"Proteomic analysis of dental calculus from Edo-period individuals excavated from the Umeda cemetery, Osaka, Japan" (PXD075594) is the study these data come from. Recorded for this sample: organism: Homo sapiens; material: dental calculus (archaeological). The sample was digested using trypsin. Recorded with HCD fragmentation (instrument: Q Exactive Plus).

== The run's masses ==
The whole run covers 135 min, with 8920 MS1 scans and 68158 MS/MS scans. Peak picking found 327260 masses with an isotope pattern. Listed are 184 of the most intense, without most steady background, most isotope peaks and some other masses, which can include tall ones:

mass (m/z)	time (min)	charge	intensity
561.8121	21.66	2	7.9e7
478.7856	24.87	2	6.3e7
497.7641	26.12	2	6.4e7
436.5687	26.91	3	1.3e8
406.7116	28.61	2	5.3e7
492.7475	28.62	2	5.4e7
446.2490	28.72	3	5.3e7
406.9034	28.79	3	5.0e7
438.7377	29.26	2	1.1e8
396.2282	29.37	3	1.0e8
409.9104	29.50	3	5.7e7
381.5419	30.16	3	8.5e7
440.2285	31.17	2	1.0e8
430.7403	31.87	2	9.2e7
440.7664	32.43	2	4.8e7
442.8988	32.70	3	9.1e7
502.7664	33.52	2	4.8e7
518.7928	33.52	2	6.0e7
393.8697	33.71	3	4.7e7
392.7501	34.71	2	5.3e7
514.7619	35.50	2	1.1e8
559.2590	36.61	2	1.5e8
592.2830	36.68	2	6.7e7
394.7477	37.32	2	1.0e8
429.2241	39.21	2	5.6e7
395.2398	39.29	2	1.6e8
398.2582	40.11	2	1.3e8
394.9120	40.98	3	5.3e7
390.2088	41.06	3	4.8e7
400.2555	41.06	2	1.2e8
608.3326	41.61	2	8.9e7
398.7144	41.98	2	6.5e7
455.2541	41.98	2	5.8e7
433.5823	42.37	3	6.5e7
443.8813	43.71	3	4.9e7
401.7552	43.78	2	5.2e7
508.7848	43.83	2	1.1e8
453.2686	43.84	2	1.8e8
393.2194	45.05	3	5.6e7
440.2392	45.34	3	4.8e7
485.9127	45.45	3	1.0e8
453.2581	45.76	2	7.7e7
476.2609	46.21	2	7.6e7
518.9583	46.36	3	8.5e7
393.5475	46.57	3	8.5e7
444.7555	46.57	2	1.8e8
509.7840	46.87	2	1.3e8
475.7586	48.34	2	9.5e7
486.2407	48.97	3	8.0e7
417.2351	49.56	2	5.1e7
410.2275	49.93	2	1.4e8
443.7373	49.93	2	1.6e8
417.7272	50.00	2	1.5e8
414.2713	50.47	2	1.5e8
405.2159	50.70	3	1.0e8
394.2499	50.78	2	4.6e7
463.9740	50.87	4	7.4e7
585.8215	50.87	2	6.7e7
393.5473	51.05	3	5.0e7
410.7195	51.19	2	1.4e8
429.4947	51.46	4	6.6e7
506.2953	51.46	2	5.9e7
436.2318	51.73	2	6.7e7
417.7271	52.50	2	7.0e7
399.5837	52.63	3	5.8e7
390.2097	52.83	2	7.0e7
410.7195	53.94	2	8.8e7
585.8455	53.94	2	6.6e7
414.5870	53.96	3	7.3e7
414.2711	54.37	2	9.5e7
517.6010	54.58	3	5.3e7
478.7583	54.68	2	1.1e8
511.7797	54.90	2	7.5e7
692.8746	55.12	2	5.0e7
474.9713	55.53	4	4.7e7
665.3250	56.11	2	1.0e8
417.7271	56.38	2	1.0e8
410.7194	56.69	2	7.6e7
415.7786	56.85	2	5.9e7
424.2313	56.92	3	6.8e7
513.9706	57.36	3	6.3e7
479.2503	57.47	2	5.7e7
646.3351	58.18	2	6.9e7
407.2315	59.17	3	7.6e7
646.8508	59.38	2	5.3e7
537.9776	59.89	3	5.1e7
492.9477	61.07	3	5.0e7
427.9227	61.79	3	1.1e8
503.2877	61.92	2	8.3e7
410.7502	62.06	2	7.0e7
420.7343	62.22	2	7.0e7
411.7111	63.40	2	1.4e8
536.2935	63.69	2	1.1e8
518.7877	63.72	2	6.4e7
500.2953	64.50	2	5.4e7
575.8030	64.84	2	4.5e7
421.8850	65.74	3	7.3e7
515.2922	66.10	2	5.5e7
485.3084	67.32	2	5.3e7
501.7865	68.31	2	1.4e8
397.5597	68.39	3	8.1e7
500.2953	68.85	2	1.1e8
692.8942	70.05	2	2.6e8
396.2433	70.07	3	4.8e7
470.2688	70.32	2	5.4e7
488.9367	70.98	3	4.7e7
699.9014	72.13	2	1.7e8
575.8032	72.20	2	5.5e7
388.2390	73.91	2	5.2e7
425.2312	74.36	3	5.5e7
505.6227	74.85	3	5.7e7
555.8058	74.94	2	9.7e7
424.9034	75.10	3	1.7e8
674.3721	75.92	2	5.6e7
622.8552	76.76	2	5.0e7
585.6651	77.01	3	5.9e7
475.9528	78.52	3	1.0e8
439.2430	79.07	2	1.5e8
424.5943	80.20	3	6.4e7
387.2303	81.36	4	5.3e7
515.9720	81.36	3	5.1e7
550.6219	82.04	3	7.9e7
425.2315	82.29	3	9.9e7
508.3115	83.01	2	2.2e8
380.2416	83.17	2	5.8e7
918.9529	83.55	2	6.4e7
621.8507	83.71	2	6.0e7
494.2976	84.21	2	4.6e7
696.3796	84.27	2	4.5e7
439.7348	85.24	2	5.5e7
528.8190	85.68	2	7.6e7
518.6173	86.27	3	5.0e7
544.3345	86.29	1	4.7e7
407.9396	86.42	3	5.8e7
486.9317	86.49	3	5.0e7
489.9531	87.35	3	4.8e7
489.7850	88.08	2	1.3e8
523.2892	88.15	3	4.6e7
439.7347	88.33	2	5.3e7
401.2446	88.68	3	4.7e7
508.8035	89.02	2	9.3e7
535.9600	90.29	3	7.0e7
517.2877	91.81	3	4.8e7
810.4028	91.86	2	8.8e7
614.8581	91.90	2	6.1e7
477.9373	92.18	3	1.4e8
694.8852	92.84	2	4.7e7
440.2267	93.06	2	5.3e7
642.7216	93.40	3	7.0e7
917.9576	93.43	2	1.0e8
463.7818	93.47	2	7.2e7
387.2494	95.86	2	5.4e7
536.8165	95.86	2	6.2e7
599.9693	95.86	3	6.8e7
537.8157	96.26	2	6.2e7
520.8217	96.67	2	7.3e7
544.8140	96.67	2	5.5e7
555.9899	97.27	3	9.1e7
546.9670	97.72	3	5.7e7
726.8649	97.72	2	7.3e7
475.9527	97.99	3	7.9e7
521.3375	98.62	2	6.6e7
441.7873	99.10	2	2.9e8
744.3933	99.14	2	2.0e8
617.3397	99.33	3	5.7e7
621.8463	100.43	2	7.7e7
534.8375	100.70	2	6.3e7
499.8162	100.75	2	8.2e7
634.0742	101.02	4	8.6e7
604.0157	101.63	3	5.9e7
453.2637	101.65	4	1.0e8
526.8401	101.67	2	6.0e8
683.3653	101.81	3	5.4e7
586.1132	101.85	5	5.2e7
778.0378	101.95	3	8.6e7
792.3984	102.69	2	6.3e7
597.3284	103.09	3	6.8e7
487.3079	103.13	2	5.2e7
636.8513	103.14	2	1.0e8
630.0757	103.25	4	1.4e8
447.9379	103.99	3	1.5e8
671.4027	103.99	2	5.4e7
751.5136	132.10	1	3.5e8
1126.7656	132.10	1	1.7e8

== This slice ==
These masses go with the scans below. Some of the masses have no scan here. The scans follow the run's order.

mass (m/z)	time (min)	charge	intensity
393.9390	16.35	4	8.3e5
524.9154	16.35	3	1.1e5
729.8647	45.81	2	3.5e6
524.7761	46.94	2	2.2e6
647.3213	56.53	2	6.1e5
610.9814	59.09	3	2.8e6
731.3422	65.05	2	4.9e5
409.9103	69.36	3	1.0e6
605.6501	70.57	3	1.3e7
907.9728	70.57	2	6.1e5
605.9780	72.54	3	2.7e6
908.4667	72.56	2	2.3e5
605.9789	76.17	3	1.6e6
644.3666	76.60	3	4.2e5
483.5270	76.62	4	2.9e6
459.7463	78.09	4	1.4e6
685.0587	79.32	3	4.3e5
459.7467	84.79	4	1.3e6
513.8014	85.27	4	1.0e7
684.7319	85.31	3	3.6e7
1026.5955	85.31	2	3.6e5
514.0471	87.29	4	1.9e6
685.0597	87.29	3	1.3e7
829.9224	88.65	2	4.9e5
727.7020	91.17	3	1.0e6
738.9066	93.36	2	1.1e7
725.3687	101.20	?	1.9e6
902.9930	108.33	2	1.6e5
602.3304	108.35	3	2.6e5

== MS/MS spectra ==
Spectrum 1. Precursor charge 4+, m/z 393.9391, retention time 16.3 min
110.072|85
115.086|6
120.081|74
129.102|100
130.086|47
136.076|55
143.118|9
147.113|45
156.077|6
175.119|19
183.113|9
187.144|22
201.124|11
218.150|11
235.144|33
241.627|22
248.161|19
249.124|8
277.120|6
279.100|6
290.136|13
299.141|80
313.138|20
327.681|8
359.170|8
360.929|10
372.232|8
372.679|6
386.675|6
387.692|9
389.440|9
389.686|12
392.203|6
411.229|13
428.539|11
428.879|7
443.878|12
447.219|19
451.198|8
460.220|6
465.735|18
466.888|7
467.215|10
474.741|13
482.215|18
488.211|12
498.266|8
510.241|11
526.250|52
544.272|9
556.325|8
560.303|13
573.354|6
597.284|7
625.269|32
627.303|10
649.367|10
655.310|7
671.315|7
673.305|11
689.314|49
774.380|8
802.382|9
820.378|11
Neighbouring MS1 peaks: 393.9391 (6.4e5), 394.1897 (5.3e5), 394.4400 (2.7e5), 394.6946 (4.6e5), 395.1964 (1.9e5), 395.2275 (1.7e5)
Proposed peptide: DSREHFEMRTHK (firm)
Peaks accounted for: 110.07: Imm-H | 120.08: Imm-F | 129.10: y1-H2O | 130.09: y1-NH3 | 147.11: y1 | 313.14: b5++ | 327.68: y5-H2O++ | 359.17: b3 | 386.68: b6++ | 389.44: p-H2O++++ | 389.69: p-NH3++++ | 392.20: y6-H2O++ | 451.20: b7++ | 465.74: y7-H2O++ | 474.74: y7++ | 488.21: b4 | 510.24: int. SREH | 625.27: b5

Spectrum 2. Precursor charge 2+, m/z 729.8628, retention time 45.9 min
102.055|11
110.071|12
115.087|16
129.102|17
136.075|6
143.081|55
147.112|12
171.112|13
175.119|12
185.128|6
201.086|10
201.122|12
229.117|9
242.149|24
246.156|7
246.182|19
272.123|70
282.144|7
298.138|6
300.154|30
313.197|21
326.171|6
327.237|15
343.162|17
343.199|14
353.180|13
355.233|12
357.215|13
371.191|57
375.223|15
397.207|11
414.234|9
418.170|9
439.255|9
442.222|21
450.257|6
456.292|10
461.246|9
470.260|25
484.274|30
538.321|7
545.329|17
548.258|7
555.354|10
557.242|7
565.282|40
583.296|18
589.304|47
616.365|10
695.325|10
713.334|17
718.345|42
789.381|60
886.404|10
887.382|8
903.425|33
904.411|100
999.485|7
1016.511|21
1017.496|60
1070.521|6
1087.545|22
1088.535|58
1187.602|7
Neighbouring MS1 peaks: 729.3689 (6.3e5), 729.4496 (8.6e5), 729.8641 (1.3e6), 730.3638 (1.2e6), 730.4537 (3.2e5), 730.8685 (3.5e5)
Proposed peptide: AAEVALN[Deamidated]AEGATNAR (firm)
Peaks accounted for: 102.06: Imm-E | 115.09: a2 | 143.08: b2 | 171.11: int. VA | 175.12: y1 | 185.13: int. AL | 201.09: int. AE | 201.12: int. EV-CO | 229.12: int. EV | 246.16: y2 | 272.12: b3 | 282.14: int. AEV-H2O | 300.15: int. AEV | 343.20: a4 | 353.18: b4-H2O | 371.19: b4 | 461.25: y4 | 589.30: y6 | 718.35: y7 | 789.38: y8 | 886.40: y9-H2O | 887.38: y9-NH3 | 904.41: y9 | 999.49: y10-H2O | 1017.50: y10 | 1070.52: y11-H2O | 1088.54: y11 | 1187.60: y12

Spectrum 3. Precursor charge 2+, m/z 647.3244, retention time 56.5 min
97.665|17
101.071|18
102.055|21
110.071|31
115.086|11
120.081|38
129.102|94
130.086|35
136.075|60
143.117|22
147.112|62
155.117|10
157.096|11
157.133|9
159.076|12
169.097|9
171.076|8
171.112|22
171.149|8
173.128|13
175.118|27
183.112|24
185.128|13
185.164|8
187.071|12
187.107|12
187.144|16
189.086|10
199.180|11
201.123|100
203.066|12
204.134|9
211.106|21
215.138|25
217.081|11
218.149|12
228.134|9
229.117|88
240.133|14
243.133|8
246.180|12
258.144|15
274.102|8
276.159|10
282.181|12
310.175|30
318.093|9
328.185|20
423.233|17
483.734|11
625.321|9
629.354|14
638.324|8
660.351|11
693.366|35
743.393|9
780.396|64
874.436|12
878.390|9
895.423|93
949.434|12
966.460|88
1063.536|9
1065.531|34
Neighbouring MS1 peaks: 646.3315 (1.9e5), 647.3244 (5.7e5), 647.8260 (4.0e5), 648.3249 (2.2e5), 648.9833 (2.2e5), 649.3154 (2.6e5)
Proposed peptide: EVVAN[Deamidated]SGNVFTR (firm)
Peaks accounted for: 102.06: a1 | 120.08: Imm-F | 143.12: int. VA-CO | 159.08: int. AN[Deamidated]-CO | 171.11: int. VA | 175.12: y1 | 187.07: int. AN[Deamidated] | 201.12: a2 | 203.07: int. N[Deamidated]S | 211.11: b2-H2O | 229.12: b2 | 274.10: int. AN[Deamidated]S | 310.18: b3-H2O | 328.19: b3 | 423.23: y3 | 483.73: y9++ | 638.32: p-H2O++ | 693.37: y6 | 780.40: y7 | 878.39: y8-NH3 | 895.42: y8 | 949.43: y9-NH3 | 966.46: y9 | 1065.53: y10

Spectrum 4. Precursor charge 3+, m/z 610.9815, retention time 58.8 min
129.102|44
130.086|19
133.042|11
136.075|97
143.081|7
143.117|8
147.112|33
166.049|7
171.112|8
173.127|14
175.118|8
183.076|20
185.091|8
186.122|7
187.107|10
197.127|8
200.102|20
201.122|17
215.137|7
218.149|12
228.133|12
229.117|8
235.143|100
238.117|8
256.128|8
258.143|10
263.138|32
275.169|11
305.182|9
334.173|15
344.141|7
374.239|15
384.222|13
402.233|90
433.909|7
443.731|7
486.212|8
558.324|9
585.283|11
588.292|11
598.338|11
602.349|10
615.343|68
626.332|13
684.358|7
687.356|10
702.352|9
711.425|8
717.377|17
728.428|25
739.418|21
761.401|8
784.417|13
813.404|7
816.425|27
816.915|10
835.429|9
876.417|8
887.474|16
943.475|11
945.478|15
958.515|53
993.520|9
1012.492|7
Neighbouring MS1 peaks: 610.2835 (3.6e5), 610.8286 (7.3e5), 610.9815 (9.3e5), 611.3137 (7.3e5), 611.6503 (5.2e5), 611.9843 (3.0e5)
Proposed peptide: AQGGRGVLM[Oxidation]GC[Carbamidomethyl]IGGVPSAK (firm)
Peaks accounted for: 129.10: y1-H2O | 130.09: y1-NH3 | 133.04: Imm-C(cam) | 147.11: y1 | 183.08: b2-NH3 | 200.10: b2 | 201.12: y2-NH3 | 218.15: y2 | 228.13: int. IGG | 238.12: int. PSA-H2O | 256.13: int. PSA | 305.18: y3 | 384.22: y4-H2O | 402.23: y4 | 443.73: b9++ | 558.32: y6 | 598.34: a7 | 615.34: y7 | 626.33: b7 | 711.43: a8 | 728.43: y8 | 739.42: b8 | 784.42: y17-CH4SO++ | 816.43: y17++ | 943.48: b10 | 945.48: y10

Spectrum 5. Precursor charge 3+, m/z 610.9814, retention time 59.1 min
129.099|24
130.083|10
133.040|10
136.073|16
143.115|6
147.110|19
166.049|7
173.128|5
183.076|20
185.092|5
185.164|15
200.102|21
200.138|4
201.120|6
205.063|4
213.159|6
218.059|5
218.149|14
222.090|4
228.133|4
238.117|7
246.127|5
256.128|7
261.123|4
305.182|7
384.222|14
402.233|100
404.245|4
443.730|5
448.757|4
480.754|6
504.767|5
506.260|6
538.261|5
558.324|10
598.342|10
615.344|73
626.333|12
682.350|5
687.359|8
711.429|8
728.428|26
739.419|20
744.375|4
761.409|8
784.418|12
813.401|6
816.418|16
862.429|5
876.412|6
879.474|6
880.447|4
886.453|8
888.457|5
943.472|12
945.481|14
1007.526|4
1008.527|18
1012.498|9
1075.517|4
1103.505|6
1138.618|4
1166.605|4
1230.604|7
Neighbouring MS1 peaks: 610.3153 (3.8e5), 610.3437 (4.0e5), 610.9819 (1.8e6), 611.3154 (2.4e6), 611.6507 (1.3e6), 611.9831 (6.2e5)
The same precursor as scan 4 and at about the same time. The peaks in common include that scan's y2, y3, y4, y6, y7, y8, y10 and y17++.
Proposed peptide: AQGGRGVLM[Oxidation]GC[Carbamidomethyl]IGGVPSAK (firm)
Peaks accounted for: 183.08: b2-NH3 | 185.09: int. PS | 185.16: int. VL-CO | 200.10: b2 | 200.14: y2-H2O | 201.12: y2-NH3 | 205.06: int. M[Oxidation]G | 213.16: int. VL | 218.06: int. GC[Carbamidomethyl] | 218.15: y2 | 228.13: int. IGG | 238.12: int. PSA-H2O | 256.13: int. PSA | 305.18: y3 | 384.22: y4-H2O | 402.23: y4 | 443.73: b9++ | 558.32: y6 | 598.34: a7 | 615.34: y7 | 626.33: b7 | 728.43: y8 | 739.42: b8 | 784.42: y17-CH4SO++ | 816.42: y17++ | 879.47: b10-CH4SO | 880.45: y18++ | 886.45: b9 | 888.46: y9 | 943.47: b10 | 945.48: y10 | 1075.52: a11 | 1103.51: b11

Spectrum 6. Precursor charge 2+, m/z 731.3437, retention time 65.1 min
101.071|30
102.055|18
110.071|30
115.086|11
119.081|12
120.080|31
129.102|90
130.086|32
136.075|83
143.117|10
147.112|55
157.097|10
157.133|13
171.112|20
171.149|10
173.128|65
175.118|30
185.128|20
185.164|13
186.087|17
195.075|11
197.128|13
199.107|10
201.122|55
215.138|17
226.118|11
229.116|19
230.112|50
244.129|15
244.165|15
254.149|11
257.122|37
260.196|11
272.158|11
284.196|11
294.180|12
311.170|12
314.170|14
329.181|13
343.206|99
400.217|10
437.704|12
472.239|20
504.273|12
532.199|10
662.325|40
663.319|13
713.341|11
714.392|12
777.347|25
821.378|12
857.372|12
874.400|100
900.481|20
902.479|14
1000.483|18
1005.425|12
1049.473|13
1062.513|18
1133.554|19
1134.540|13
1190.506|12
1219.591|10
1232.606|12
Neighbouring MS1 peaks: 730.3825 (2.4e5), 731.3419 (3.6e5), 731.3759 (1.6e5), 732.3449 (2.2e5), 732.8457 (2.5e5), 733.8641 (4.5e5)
Proposed peptide: TVAGQMPDGFDPAR (firm)
Peaks accounted for: 101.07: Imm-Q | 120.08: Imm-F | 173.13: a2 | 175.12: y1 | 201.12: b2 | 244.17: a3 | 254.15: b3-H2O | 257.12: int. AGQ | 272.16: b3 | 311.17: b4-H2O | 329.18: b4 | 343.21: y3 | 437.70: y8++ | 532.20: int. PDGFD | 662.33: y6 | 777.35: y7 | 857.37: b9 | 874.40: y8

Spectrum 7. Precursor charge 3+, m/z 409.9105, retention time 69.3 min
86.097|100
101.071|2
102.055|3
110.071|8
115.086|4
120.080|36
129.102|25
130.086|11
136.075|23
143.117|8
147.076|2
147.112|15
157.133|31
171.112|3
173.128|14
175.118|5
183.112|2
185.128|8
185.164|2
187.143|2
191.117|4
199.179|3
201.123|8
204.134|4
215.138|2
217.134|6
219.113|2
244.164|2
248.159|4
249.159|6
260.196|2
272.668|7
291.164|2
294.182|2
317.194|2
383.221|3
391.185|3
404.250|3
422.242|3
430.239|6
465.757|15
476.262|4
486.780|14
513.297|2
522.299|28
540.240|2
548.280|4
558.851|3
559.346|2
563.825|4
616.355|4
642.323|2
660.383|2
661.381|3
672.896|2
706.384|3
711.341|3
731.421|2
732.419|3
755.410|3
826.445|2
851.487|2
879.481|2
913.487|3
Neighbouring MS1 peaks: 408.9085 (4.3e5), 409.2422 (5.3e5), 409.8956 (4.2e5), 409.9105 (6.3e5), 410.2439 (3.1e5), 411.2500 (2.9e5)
Proposed peptide: AILSALN[Deamidated]RAARA (fair)
Peaks accounted for: 86.10: Imm-L/I | 157.13: a2 | 173.13: int. LS-CO | 183.11: int. LS-H2O | 185.13: b2 | 201.12: int. LS | 272.67: y5++ | 317.19: y3 | 422.24: y8++ | 465.76: y9++ | 513.30: y10-H2O++ | 522.30: y10++ | 642.32: y6-NH3 | 755.41: y7-NH3 | 826.45: y8-NH3 | 913.49: y9-NH3

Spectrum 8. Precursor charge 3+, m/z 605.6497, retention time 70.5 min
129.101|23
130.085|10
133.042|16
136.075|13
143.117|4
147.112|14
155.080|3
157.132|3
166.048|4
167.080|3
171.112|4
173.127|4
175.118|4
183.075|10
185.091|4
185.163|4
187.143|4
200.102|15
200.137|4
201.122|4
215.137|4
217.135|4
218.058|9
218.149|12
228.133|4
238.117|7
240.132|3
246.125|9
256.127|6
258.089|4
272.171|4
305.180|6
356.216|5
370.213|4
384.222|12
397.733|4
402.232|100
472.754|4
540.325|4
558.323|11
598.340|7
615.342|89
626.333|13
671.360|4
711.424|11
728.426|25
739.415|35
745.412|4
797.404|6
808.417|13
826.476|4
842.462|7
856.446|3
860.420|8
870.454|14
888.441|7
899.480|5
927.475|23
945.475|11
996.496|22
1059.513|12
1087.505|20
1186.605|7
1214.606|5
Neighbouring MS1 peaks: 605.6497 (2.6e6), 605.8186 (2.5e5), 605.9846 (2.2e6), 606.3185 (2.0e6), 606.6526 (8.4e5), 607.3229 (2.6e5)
Against scan 5, the neutral mass is about 16.00 Da lighter. Shared peaks include scan 5's b8, y2, y3, y4, y6, y7, y8 and y10. Shifted by that mass, divided by the ion's charge: that scan's b9 to 870.45, b10 to 927.48, b11 to 1087.51, y17++ to 808.42.
Proposed peptide: AQGGRGVLMGC[Carbamidomethyl]IGGVPSAK (firm)
Peaks accounted for: 129.10: y1-H2O | 130.09: y1-NH3 | 133.04: Imm-C(cam) | 143.12: int. IG-CO | 147.11: y1 | 167.08: int. PS-H2O | 171.11: int. IG | 183.08: b2-NH3 | 185.09: int. PS | 200.10: b2 | 200.14: y2-H2O | 201.12: y2-NH3 | 218.06: int. GC[Carbamidomethyl] | 218.15: y2 | 228.13: int. IGG | 238.12: int. PSA-H2O | 256.13: int. PSA | 305.18: y3 | 370.21: b8++ | 384.22: y4-H2O | 402.23: y4 | 558.32: y6 | 598.34: a7 | 615.34: y7 | 626.33: b7 | 711.42: a8 | 728.43: y8 | 739.42: b8 | 808.42: y17++ | 842.46: a9 | 870.45: b9 | 899.48: a10 | 927.48: b10 | 945.48: y10 | 1059.51: a11 | 1087.51: b11

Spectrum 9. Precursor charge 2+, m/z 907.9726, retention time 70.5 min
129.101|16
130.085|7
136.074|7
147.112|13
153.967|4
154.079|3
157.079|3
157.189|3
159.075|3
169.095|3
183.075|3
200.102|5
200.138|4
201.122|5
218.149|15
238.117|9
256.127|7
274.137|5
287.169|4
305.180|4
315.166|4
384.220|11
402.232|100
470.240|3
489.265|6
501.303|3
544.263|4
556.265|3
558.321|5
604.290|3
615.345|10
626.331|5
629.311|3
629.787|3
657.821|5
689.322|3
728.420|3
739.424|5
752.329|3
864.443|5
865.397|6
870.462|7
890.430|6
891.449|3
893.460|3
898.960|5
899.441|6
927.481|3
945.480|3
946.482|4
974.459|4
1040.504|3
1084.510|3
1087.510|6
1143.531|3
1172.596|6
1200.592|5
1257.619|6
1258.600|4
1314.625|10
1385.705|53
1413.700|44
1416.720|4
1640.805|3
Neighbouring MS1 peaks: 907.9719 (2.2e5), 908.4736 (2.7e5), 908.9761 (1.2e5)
Same neutral mass as scan 8, at another charge and at about the same time. Recurring here: scan 8's y1, y2, y3, y4, y6, y7, y8 and y10.
Proposed peptide: AQGGRGVLMGC[Carbamidomethyl]IGGVPSAK (firm)
Peaks accounted for: 129.10: y1-H2O | 130.09: y1-NH3 | 147.11: y1 | 159.08: int. SA | 183.08: b2-NH3 | 200.10: b2 | 200.14: y2-H2O | 201.12: y2-NH3 | 218.15: y2 | 238.12: int. PSA-H2O | 256.13: int. PSA | 287.17: y3-H2O | 305.18: y3 | 384.22: y4-H2O | 402.23: y4 | 470.24: b5 | 501.30: y5 | 544.26: b11++ | 558.32: y6 | 615.35: y7 | 626.33: b7 | 629.31: b13++ | 657.82: b14++ | 728.42: y8 | 739.42: b8 | 870.46: b9 | 898.96: p-H2O++ | 899.44: p-NH3++ | 927.48: b10 | 945.48: y10 | 1087.51: b11 | 1172.60: a12 | 1200.59: b12 | 1257.62: b13 | 1314.63: b14 | 1385.71: a15 | 1413.70: b15

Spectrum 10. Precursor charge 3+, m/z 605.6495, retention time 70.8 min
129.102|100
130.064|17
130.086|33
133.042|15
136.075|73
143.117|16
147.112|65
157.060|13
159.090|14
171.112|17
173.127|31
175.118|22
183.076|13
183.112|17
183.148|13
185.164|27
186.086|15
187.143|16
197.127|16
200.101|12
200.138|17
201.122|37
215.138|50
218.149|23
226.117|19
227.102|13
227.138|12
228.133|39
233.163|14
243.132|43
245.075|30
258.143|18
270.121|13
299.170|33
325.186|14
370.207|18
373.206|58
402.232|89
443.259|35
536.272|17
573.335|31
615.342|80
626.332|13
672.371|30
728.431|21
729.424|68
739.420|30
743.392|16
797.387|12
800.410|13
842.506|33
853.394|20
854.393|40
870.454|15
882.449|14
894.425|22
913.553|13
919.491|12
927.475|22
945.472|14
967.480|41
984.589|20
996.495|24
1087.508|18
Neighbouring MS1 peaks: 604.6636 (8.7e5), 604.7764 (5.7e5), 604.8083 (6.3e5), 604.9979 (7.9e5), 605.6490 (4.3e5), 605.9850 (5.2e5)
Same precursor as scan 8 and at about the same time. Recurring here: scan 8's b10, b11, y1, y2, y4, y7, y8 and y10.
Proposed peptide: AQGGRGVLMGC[Carbamidomethyl]IGGVPSAK (firm)
Peaks accounted for: 129.10: y1-H2O | 130.09: y1-NH3 | 133.04: Imm-C(cam) | 147.11: y1 | 183.08: b2-NH3 | 200.10: b2 | 200.14: y2-H2O | 201.12: y2-NH3 | 218.15: y2 | 228.13: int. IGG | 299.17: y7-H2O++ | 370.21: b8++ | 402.23: y4 | 615.34: y7 | 626.33: b7 | 728.43: y8 | 739.42: b8 | 870.45: b9 | 927.48: b10 | 945.47: y10 | 1087.51: b11

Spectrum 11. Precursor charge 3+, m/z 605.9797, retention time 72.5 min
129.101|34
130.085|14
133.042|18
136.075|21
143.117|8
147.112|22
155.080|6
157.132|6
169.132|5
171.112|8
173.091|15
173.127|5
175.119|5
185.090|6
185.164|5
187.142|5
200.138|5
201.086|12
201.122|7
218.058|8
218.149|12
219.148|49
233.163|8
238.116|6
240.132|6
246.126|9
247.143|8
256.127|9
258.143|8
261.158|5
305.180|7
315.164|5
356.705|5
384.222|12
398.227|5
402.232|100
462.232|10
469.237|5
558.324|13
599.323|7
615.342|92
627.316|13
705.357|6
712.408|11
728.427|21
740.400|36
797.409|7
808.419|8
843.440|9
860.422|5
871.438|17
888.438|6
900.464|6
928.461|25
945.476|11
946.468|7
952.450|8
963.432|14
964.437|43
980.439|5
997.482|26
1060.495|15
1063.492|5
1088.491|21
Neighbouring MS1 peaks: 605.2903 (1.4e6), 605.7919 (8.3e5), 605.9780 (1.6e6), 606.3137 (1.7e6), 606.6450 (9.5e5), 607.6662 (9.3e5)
Relative to scan 9, this peptide measures about 0.99 Da heavier. Recurring here: scan 9's y1, y2, y3, y4, y6, y7, y8 and y10. Shifted by that mass: that scan's b2 to 201.09, b7 to 627.32, b8 to 740.40, b9 to 871.44, b10 to 928.46.
Proposed peptide: AQ[Deamidated]GGRGVLMGC[Carbamidomethyl]IGGVPSAK (firm)
Peaks accounted for: 129.10: y1-H2O | 130.09: y1-NH3 | 133.04: Imm-C(cam) | 143.12: int. IG-CO | 147.11: y1 | 171.11: int. IG | 173.09: a2 | 185.09: int. PS | 200.14: y2-H2O | 201.09: b2 | 201.12: y2-NH3 | 218.06: int. GC[Carbamidomethyl] | 218.15: y2 | 238.12: int. PSA-H2O | 256.13: int. PSA | 305.18: y3 | 384.22: y4-H2O | 402.23: y4 | 558.32: y6 | 599.32: a7 | 615.34: y7 | 627.32: b7 | 712.41: a8 | 728.43: y8 | 740.40: b8 | 808.42: y17++ | 843.44: a9 | 871.44: b9 | 900.46: a10 | 928.46: b10 | 945.48: y10 | 1060.50: a11 | 1088.49: b11

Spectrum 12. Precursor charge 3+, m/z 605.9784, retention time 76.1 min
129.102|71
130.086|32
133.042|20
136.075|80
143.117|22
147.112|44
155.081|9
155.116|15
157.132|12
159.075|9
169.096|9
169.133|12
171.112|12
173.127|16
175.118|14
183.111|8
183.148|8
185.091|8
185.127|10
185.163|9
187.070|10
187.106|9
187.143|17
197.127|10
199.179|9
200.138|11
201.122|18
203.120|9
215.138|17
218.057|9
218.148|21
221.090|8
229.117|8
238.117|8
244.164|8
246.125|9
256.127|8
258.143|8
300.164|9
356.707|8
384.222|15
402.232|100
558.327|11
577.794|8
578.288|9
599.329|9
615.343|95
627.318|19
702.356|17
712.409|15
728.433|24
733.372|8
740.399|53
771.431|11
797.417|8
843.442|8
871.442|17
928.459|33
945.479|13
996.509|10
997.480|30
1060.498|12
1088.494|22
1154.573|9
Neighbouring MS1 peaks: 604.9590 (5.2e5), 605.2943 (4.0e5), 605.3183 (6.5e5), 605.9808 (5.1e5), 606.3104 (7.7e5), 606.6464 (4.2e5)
Same precursor as scan 11, but 4 min later. The peaks in common include scan 11's b11, y1, y2, y4, y6, y7, y8 and y10.
Proposed peptide: AQ[Deamidated]GGRGVLMGC[Carbamidomethyl]IGGVPSAK (good)
Peaks accounted for: 129.10: y1-H2O | 130.09: y1-NH3 | 133.04: Imm-C(cam) | 143.12: int. IG-CO | 147.11: y1 | 159.08: int. SA | 169.13: int. VP-CO | 171.11: int. IG | 185.09: int. PS | 187.07: int. Q[Deamidated]G | 197.13: int. VP | 200.14: y2-H2O | 201.12: y2-NH3 | 218.06: int. GC[Carbamidomethyl] | 218.15: y2 | 238.12: int. PSA-H2O | 256.13: int. PSA | 384.22: y4-H2O | 402.23: y4 | 558.33: y6 | 615.34: y7 | 627.32: b7 | 712.41: a8 | 728.43: y8 | 740.40: b8 | 843.44: a9 | 871.44: b9 | 928.46: b10 | 945.48: y10 | 1060.50: a11 | 1088.49: b11

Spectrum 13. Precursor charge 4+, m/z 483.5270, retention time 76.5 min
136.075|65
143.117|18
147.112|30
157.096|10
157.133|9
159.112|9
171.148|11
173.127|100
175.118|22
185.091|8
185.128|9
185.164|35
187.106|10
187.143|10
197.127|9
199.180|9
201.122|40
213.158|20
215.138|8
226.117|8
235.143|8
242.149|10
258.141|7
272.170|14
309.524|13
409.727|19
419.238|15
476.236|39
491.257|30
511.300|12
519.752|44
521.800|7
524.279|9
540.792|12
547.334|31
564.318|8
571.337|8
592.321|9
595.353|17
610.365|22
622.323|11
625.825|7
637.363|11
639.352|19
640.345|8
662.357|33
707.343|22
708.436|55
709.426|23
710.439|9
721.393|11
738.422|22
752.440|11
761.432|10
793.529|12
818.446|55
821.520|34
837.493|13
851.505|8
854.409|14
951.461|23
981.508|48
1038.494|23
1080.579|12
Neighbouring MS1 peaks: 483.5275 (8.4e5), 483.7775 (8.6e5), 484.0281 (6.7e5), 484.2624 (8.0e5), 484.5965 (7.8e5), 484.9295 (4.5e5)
Proposed peptide: LQTRGPVVVYGVDKFPR (firm)
Peaks accounted for: 136.08: Imm-Y | 175.12: y1 | 242.15: b2 | 272.17: y2 | 409.73: y7++ | 419.24: y3 | 491.26: y8++ | 540.79: y9++ | 547.33: y4 | 662.36: y5 | 752.44: b7 | 761.43: y6 | 818.45: y7 | 851.51: b8 | 981.51: y8 | 1080.58: y9
Probably mixed in: TVLVSPFDRSAMK [z=3] - 147.11: y1 | 201.12: b2 | 592.32: y5 | 707.34: y6 | 854.41: y7 | 951.46: y8 | 1038.49: y9

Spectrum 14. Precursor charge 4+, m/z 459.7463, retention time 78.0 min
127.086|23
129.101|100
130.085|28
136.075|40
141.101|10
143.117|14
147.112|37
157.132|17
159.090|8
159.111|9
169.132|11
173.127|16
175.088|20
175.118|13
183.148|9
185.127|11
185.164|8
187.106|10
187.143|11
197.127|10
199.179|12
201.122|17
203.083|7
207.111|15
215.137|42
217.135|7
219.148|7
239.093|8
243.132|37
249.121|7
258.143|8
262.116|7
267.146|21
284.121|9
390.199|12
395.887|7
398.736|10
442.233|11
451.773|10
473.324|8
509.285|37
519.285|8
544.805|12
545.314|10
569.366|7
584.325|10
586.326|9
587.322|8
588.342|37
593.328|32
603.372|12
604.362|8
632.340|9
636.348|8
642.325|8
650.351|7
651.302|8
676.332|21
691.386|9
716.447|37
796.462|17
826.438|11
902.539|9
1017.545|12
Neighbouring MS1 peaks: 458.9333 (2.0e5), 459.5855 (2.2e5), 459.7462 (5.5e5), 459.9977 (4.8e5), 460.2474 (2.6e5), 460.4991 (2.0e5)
Proposed peptide: LEFFNPAN[Deamidated]SVKDRIGK (firm)
Peaks accounted for: 129.10: y1-H2O | 130.09: y1-NH3 | 147.11: y1 | 159.11: y3++ | 187.11: y2-NH3 | 215.14: a2 | 243.13: b2 | 284.12: int. PAN[Deamidated] | 390.20: b3 | 395.89: y11+++ | 451.77: y8++ | 473.32: y4 | 509.29: y9++ | 544.81: y10++ | 584.33: y11-H2O++ | 588.34: y5 | 593.33: y11++ | 650.35: y12++ | 651.30: b5 | 716.45: y6 | 902.54: y8

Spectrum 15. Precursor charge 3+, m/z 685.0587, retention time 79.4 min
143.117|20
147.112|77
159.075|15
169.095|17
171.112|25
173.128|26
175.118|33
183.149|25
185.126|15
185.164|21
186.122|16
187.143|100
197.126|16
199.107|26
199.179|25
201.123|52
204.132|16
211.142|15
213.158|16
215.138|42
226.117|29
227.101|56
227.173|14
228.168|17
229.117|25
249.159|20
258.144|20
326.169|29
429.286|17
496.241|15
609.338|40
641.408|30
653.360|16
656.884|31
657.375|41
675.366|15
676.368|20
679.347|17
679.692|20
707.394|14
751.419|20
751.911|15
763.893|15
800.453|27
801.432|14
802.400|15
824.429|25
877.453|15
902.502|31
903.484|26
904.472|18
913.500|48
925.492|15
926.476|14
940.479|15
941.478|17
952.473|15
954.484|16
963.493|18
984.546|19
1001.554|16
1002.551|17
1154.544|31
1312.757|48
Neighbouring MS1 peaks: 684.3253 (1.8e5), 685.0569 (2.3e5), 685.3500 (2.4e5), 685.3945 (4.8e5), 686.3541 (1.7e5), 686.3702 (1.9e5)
Proposed peptide: KVPQ[Deamidated]VSTPTLVEVSRNLGK (speculative) or KVPQVSTPTLVEVSRN[Deamidated]LGK (speculative)
Positional isomers that this scan does not fully resolve.
Peaks accounted for (first sequence): 147.11: y1 | 186.12: y2-H2O | 204.13: y2 | 211.14: b2-NH3 | 228.17: b2 | 326.17: int. VPQ[Deamidated] | 609.34: y17+++ | 656.88: y12++ | 657.38: y6-NH3 | 707.39: y13++ | 800.45: y15++ | 902.50: y8 | 913.50: y17++ | 984.55: y9-NH3 | 1001.55: y9 | 1002.55: y9 iso1 | 1312.76: y12

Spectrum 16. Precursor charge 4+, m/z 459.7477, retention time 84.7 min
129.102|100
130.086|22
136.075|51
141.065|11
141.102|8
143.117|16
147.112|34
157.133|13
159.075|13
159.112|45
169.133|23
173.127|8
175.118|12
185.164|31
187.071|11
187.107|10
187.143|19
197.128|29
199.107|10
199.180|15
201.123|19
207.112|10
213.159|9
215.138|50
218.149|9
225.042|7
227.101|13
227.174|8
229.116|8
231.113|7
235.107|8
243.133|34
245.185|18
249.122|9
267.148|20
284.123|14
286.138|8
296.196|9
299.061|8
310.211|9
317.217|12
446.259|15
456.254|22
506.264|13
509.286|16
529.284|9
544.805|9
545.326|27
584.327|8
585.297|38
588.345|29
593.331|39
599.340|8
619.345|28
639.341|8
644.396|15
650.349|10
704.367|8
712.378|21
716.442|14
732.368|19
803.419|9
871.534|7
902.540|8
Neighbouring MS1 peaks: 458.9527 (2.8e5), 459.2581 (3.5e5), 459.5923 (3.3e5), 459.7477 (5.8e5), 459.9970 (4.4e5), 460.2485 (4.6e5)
Same precursor as scan 14, but 7 min later. Shared peaks include that scan's y3++, y5, y6, y8, y9++, y10++, y11++ and y12++.
Proposed peptide: LEFFNPAN[Deamidated]SVKDRIGK (firm)
Peaks accounted for: 129.10: y1-H2O | 130.09: y1-NH3 | 147.11: y1 | 159.11: y3++ | 187.11: y2-NH3 | 215.14: a2 | 243.13: b2 | 284.12: int. PAN[Deamidated] | 317.22: y3 | 509.29: y9++ | 544.81: y10++ | 584.33: y11-H2O++ | 588.35: y5 | 593.33: y11++ | 650.35: y12++ | 716.44: y6 | 902.54: y8

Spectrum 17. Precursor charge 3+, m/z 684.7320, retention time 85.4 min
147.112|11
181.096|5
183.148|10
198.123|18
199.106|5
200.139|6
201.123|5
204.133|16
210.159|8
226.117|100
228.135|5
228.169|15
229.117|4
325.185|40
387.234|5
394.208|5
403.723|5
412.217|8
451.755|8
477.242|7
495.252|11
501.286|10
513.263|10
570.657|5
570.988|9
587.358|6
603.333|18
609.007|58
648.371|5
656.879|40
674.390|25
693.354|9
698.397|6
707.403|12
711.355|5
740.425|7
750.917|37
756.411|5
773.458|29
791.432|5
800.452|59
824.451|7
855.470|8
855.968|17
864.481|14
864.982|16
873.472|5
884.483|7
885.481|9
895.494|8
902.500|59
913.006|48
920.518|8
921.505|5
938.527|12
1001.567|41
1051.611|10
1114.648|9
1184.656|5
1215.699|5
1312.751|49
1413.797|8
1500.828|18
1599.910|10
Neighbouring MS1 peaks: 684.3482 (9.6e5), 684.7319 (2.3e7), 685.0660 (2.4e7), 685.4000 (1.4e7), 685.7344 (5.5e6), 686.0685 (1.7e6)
Proposed peptide: KVPQVSTPTLVEVSRNLGK (firm)
Peaks accounted for: 147.11: y1 | 181.10: int. TP-H2O | 198.12: int. PQ-CO | 199.11: int. TP | 200.14: int. QV-CO | 201.12: int. VE-CO | 204.13: y2 | 210.16: b2-H2O | 226.12: int. PQ | 228.14: int. QV | 228.17: b2 | 229.12: int. VE | 325.19: int. VPQ | 387.23: y7++ | 412.22: int. PQVS | 451.76: y8++ | 501.29: y9++ | 513.26: int. PQVST | 587.36: y5 | 609.01: y17+++ | 648.37: y12-NH3++ | 656.88: y12++ | 674.39: y6 | 698.40: y13-H2O++ | 707.40: y13++ | 740.43: b7 | 750.92: y14++ | 773.46: y7 | 800.45: y15++ | 855.47: y16-H2O++ | 855.97: y16-NH3++ | 864.48: y16++ | 864.98: y16++ iso1 | 884.48: y8-H2O | 885.48: y8-NH3 | 902.50: y8 | 913.01: y17++ | 920.52: b9-H2O | 921.51: b9-NH3 | 938.53: b9 | 1001.57: y9 | 1051.61: b10 | 1114.65: y10 | 1215.70: y11 | 1312.75: y12 | 1413.80: y13 | 1500.83: y14 | 1599.91: y15

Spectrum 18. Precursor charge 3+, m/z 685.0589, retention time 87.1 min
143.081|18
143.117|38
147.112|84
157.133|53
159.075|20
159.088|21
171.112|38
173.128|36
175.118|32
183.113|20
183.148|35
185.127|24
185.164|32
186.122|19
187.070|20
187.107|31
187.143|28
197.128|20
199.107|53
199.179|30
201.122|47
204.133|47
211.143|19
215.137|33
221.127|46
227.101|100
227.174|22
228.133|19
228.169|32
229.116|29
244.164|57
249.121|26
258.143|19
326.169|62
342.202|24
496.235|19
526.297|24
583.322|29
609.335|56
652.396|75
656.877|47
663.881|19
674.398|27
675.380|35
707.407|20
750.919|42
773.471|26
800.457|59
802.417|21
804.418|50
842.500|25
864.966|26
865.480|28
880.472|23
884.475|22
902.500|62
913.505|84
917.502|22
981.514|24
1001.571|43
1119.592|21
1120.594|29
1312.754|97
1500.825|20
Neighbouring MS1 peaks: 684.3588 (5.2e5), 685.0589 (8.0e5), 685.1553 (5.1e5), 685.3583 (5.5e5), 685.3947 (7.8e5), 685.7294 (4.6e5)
Against scan 17, this peptide measures about 0.98 Da heavier. The peaks in common include scan 17's y8, y9, y12, y12++, y13++, y14, y14++ and y15++. Shifted by that mass, divided by the ion's charge: that scan's y16++ to 864.97, y17++ to 913.51, y17+++ to 609.34.
Proposed peptide: KVPQ[Deamidated]VSTPTLVEVSRNLGK (firm)
Peaks accounted for: 147.11: y1 | 186.12: y2-H2O | 187.11: y2-NH3 | 204.13: y2 | 211.14: b2-NH3 | 228.17: b2 | 326.17: int. VPQ[Deamidated] | 342.20: int. LVE | 609.34: y17+++ | 656.88: y12++ | 674.40: y6 | 707.41: y13++ | 750.92: y14++ | 773.47: y7 | 800.46: y15++ | 864.97: y16++ | 884.48: y8-H2O | 902.50: y8 | 913.51: y17++ | 1001.57: y9 | 1312.75: y12 | 1500.83: y14

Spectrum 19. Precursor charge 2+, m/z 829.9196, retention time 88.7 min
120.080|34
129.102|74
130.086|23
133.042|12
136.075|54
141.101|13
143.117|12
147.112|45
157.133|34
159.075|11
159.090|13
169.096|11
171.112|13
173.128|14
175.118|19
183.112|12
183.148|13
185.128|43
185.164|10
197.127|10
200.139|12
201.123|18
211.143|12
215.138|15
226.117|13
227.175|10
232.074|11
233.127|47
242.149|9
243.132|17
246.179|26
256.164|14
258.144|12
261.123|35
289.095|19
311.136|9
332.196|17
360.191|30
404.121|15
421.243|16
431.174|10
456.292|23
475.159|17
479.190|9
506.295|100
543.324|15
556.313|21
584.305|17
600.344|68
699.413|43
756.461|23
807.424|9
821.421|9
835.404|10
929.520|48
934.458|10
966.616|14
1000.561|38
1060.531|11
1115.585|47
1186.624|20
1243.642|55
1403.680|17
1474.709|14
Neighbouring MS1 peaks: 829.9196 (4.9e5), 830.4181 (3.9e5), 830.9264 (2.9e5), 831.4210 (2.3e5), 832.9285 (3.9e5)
Proposed peptide: AIAC[Carbamidomethyl]GADAVMVGSPLAR (firm)
Peaks accounted for: 133.04: Imm-C(cam) | 157.13: a2 | 175.12: y1 | 185.13: b2 | 256.16: b3 | 289.10: int. AC[Carbamidomethyl]G | 404.12: int. C[Carbamidomethyl]GAD | 456.29: y4 | 543.32: y5 | 600.34: y6 | 699.41: y7 | 929.52: y9 | 1000.56: y10 | 1115.59: y11 | 1186.62: y12 | 1243.64: y13 | 1403.68: y14 | 1474.71: y15

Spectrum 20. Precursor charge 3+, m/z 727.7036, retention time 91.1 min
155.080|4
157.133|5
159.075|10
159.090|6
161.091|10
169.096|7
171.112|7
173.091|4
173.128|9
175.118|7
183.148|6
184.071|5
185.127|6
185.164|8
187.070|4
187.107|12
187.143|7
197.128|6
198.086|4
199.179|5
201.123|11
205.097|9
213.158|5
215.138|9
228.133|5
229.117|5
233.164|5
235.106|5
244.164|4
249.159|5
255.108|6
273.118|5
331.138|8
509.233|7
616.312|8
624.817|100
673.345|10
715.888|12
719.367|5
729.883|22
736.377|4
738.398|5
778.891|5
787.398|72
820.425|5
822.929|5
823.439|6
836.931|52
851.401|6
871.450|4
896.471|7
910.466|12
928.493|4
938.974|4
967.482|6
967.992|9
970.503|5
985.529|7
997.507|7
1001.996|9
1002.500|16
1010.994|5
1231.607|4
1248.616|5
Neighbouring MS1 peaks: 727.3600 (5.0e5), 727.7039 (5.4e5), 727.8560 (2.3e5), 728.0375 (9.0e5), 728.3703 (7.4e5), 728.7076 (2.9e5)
Proposed peptide: RAYVTLREGSDPIDVFGGSAA (good)
Peaks accounted for: 159.08: int. SA | 161.09: y2 | 173.13: int. VT-CO | 187.07: int. EG | 187.14: int. TL-CO | 197.13: int. TL-H2O | 201.12: int. VT | 205.10: int. FG | 215.14: int. TL | 229.12: int. ID | 235.11: int. AY | 273.12: int. GGSA | 509.23: y6 | 624.82: b11++ | 673.35: b12++ | 729.88: b13++ | 778.89: b14-NH3++ | 787.40: b14++ | 836.93: b15++ | 910.47: b16++ | 938.97: b17++ | 967.48: b18++ | 1002.00: b19-H2O++ | 1002.50: b19-H2O++ iso1 | 1010.99: b19++ | 1231.61: b11-NH3 | 1248.62: b11

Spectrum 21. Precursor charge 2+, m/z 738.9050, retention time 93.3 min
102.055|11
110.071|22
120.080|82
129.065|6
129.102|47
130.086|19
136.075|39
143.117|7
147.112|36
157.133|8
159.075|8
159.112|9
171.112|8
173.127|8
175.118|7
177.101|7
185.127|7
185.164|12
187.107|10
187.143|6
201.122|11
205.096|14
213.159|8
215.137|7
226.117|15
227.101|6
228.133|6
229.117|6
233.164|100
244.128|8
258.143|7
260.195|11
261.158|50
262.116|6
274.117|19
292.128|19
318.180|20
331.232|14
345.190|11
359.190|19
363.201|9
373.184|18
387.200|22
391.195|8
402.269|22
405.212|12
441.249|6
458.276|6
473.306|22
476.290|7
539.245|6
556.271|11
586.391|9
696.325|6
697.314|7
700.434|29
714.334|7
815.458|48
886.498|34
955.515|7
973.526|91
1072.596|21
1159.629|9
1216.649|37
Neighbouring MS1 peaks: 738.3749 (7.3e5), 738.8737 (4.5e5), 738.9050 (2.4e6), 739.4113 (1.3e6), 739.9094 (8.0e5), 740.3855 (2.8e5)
Proposed peptide: IFGSVSADNIAAAIK (firm)
Peaks accounted for: 120.08: Imm-F | 129.10: y1-H2O | 130.09: y1-NH3 | 147.11: y1 | 157.13: int. IA-CO | 159.08: int. SA | 159.11: int. SV-CO | 177.10: int. FG-CO | 185.13: int. IA | 187.11: int. SV | 205.10: int. FG | 226.12: int. GSV-H2O | 228.13: int. NI | 233.16: a2 | 244.13: int. GSV | 258.14: int. VSA | 260.20: y2 | 261.16: b2 | 274.12: int. FGS-H2O | 292.13: int. FGS | 318.18: b3 | 331.23: y3 | 387.20: b4-H2O | 391.20: int. FGSV | 402.27: y4 | 405.21: b4 | 473.31: y5 | 586.39: y6 | 700.43: y7 | 815.46: y8 | 886.50: y9 | 955.52: y10-H2O | 973.53: y10 | 1072.60: y11 | 1159.63: y12 | 1216.65: y13

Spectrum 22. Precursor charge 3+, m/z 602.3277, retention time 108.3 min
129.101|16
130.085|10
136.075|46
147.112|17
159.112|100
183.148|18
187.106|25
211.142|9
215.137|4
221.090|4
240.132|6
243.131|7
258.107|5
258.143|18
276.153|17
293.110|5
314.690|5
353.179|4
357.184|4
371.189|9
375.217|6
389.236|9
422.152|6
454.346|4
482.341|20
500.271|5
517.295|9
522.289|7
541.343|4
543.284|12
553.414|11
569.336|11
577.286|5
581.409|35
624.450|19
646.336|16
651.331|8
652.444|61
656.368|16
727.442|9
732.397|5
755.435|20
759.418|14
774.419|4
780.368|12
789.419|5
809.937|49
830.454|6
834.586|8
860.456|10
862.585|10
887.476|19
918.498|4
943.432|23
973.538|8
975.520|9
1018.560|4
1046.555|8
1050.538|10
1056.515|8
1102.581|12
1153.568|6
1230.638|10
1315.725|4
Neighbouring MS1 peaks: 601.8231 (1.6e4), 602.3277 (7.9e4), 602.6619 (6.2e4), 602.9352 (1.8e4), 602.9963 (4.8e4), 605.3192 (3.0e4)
Proposed peptide: SVAERIVYGALEQIEK (good)
Peaks accounted for: 129.10: y1-H2O | 130.09: y1-NH3 | 136.08: Imm-Y | 147.11: y1 | 159.11: a2 | 187.11: b2 | 215.14: int. LE-CO | 221.09: int. YG | 240.13: b3-H2O | 243.13: int. LE | 258.11: int. EQ | 258.14: b3 | 276.15: y2 | 353.18: int. LEQ-H2O | 357.18: int. AER | 371.19: int. LEQ | 389.24: y3 | 500.27: y4-NH3 | 517.30: y4 | 543.28: b5 | 646.34: y5 | 656.37: b6 | 727.44: a7 | 755.44: b7 | 759.42: y6 | 774.42: y13++ | 809.94: y14++ | 830.45: y7 | 887.48: y8 | 918.50: b8 | 975.52: b9 | 1018.56: a10 | 1046.56: b10 | 1050.54: y9

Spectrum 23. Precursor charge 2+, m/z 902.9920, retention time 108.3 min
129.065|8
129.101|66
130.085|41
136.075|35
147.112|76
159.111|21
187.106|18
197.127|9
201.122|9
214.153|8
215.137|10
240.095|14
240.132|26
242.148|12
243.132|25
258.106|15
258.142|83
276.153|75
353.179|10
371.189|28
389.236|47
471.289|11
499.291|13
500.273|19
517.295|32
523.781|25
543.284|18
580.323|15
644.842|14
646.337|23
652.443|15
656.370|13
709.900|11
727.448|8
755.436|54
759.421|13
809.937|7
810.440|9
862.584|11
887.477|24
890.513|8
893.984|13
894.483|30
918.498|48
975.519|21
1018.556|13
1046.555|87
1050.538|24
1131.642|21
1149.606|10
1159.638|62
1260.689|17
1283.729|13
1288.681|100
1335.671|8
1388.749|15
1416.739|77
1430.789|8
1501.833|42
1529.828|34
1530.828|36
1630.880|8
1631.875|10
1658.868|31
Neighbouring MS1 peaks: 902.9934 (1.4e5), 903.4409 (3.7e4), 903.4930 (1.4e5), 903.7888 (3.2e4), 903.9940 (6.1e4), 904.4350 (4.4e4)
Same neutral mass as scan 22, in a different charge state and at about the same time. Recurring here: that scan's y2, y3, y4, y5, y6, y8, y9 and y14++.
Proposed peptide: SVAERIVYGALEQIEK (firm)
Peaks accounted for: 129.07: int. GA | 129.10: y1-H2O | 130.09: y1-NH3 | 136.08: Imm-Y | 147.11: y1 | 159.11: a2 | 187.11: b2 | 214.15: int. QI-CO | 215.14: int. LE-CO | 240.10: int. EQ-H2O | 240.13: b3-H2O | 242.15: int. QI | 243.13: int. LE | 258.11: int. EQ | 258.14: b3 | 276.15: y2 | 353.18: int. LEQ-H2O | 371.19: int. LEQ | 389.24: y3 | 500.27: y4-NH3 | 517.30: y4 | 523.78: b10++ | 543.28: b5 | 580.32: b11++ | 644.84: b12++ | 646.34: y5 | 656.37: b6 | 709.90: y12++ | 755.44: b7 | 759.42: y6 | 809.94: y14++ | 810.44: y14++ iso1 | 887.48: y8 | 893.98: p-H2O++ | 918.50: b8 | 975.52: b9 | 1018.56: a10 | 1046.56: b10 | 1050.54: y9 | 1131.64: a11 | 1149.61: y10 | 1159.64: b11 | 1260.69: a12 | 1288.68: b12 | 1388.75: a13 | 1416.74: b13 | 1501.83: a14 | 1529.83: b14 | 1530.83: b14 iso1 | 1658.87: b15

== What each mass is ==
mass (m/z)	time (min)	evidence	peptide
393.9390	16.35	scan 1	DSREHFEMRTHK
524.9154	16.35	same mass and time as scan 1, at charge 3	DSREHFEMRTHK
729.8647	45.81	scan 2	AAEVALN[Deamidated]AEGATNAR
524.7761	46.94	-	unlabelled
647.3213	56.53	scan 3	EVVAN[Deamidated]SGNVFTR
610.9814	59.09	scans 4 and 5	AQGGRGVLM[Oxidation]GC[Carbamidomethyl]IGGVPSAK
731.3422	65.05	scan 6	TVAGQMPDGFDPAR
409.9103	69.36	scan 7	AILSALN[Deamidated]RAARA (uncertain)
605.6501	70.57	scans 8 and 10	AQGGRGVLMGC[Carbamidomethyl]IGGVPSAK
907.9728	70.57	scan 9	AQGGRGVLMGC[Carbamidomethyl]IGGVPSAK
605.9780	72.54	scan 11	AQ[Deamidated]GGRGVLMGC[Carbamidomethyl]IGGVPSAK
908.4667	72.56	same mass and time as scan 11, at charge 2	AQ[Deamidated]GGRGVLMGC[Carbamidomethyl]IGGVPSAK
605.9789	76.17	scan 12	AQ[Deamidated]GGRGVLMGC[Carbamidomethyl]IGGVPSAK
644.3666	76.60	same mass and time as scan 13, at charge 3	LQTRGPVVVYGVDKFPR
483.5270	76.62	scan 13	LQTRGPVVVYGVDKFPR
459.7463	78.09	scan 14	LEFFNPAN[Deamidated]SVKDRIGK
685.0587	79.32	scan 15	KVPQ[Deamidated]VSTPTLVEVSRNLGK (only a guess)
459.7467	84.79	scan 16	LEFFNPAN[Deamidated]SVKDRIGK
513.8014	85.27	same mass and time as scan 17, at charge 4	KVPQVSTPTLVEVSRNLGK
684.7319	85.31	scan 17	KVPQVSTPTLVEVSRNLGK
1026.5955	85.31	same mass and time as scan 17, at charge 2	KVPQVSTPTLVEVSRNLGK
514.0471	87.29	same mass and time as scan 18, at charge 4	KVPQ[Deamidated]VSTPTLVEVSRNLGK
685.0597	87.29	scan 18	KVPQ[Deamidated]VSTPTLVEVSRNLGK
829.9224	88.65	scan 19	AIAC[Carbamidomethyl]GADAVMVGSPLAR
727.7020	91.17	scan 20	RAYVTLREGSDPIDVFGGSAA
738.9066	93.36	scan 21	IFGSVSADNIAAAIK
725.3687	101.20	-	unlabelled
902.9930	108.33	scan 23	SVAERIVYGALEQIEK
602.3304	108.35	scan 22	SVAERIVYGALEQIEK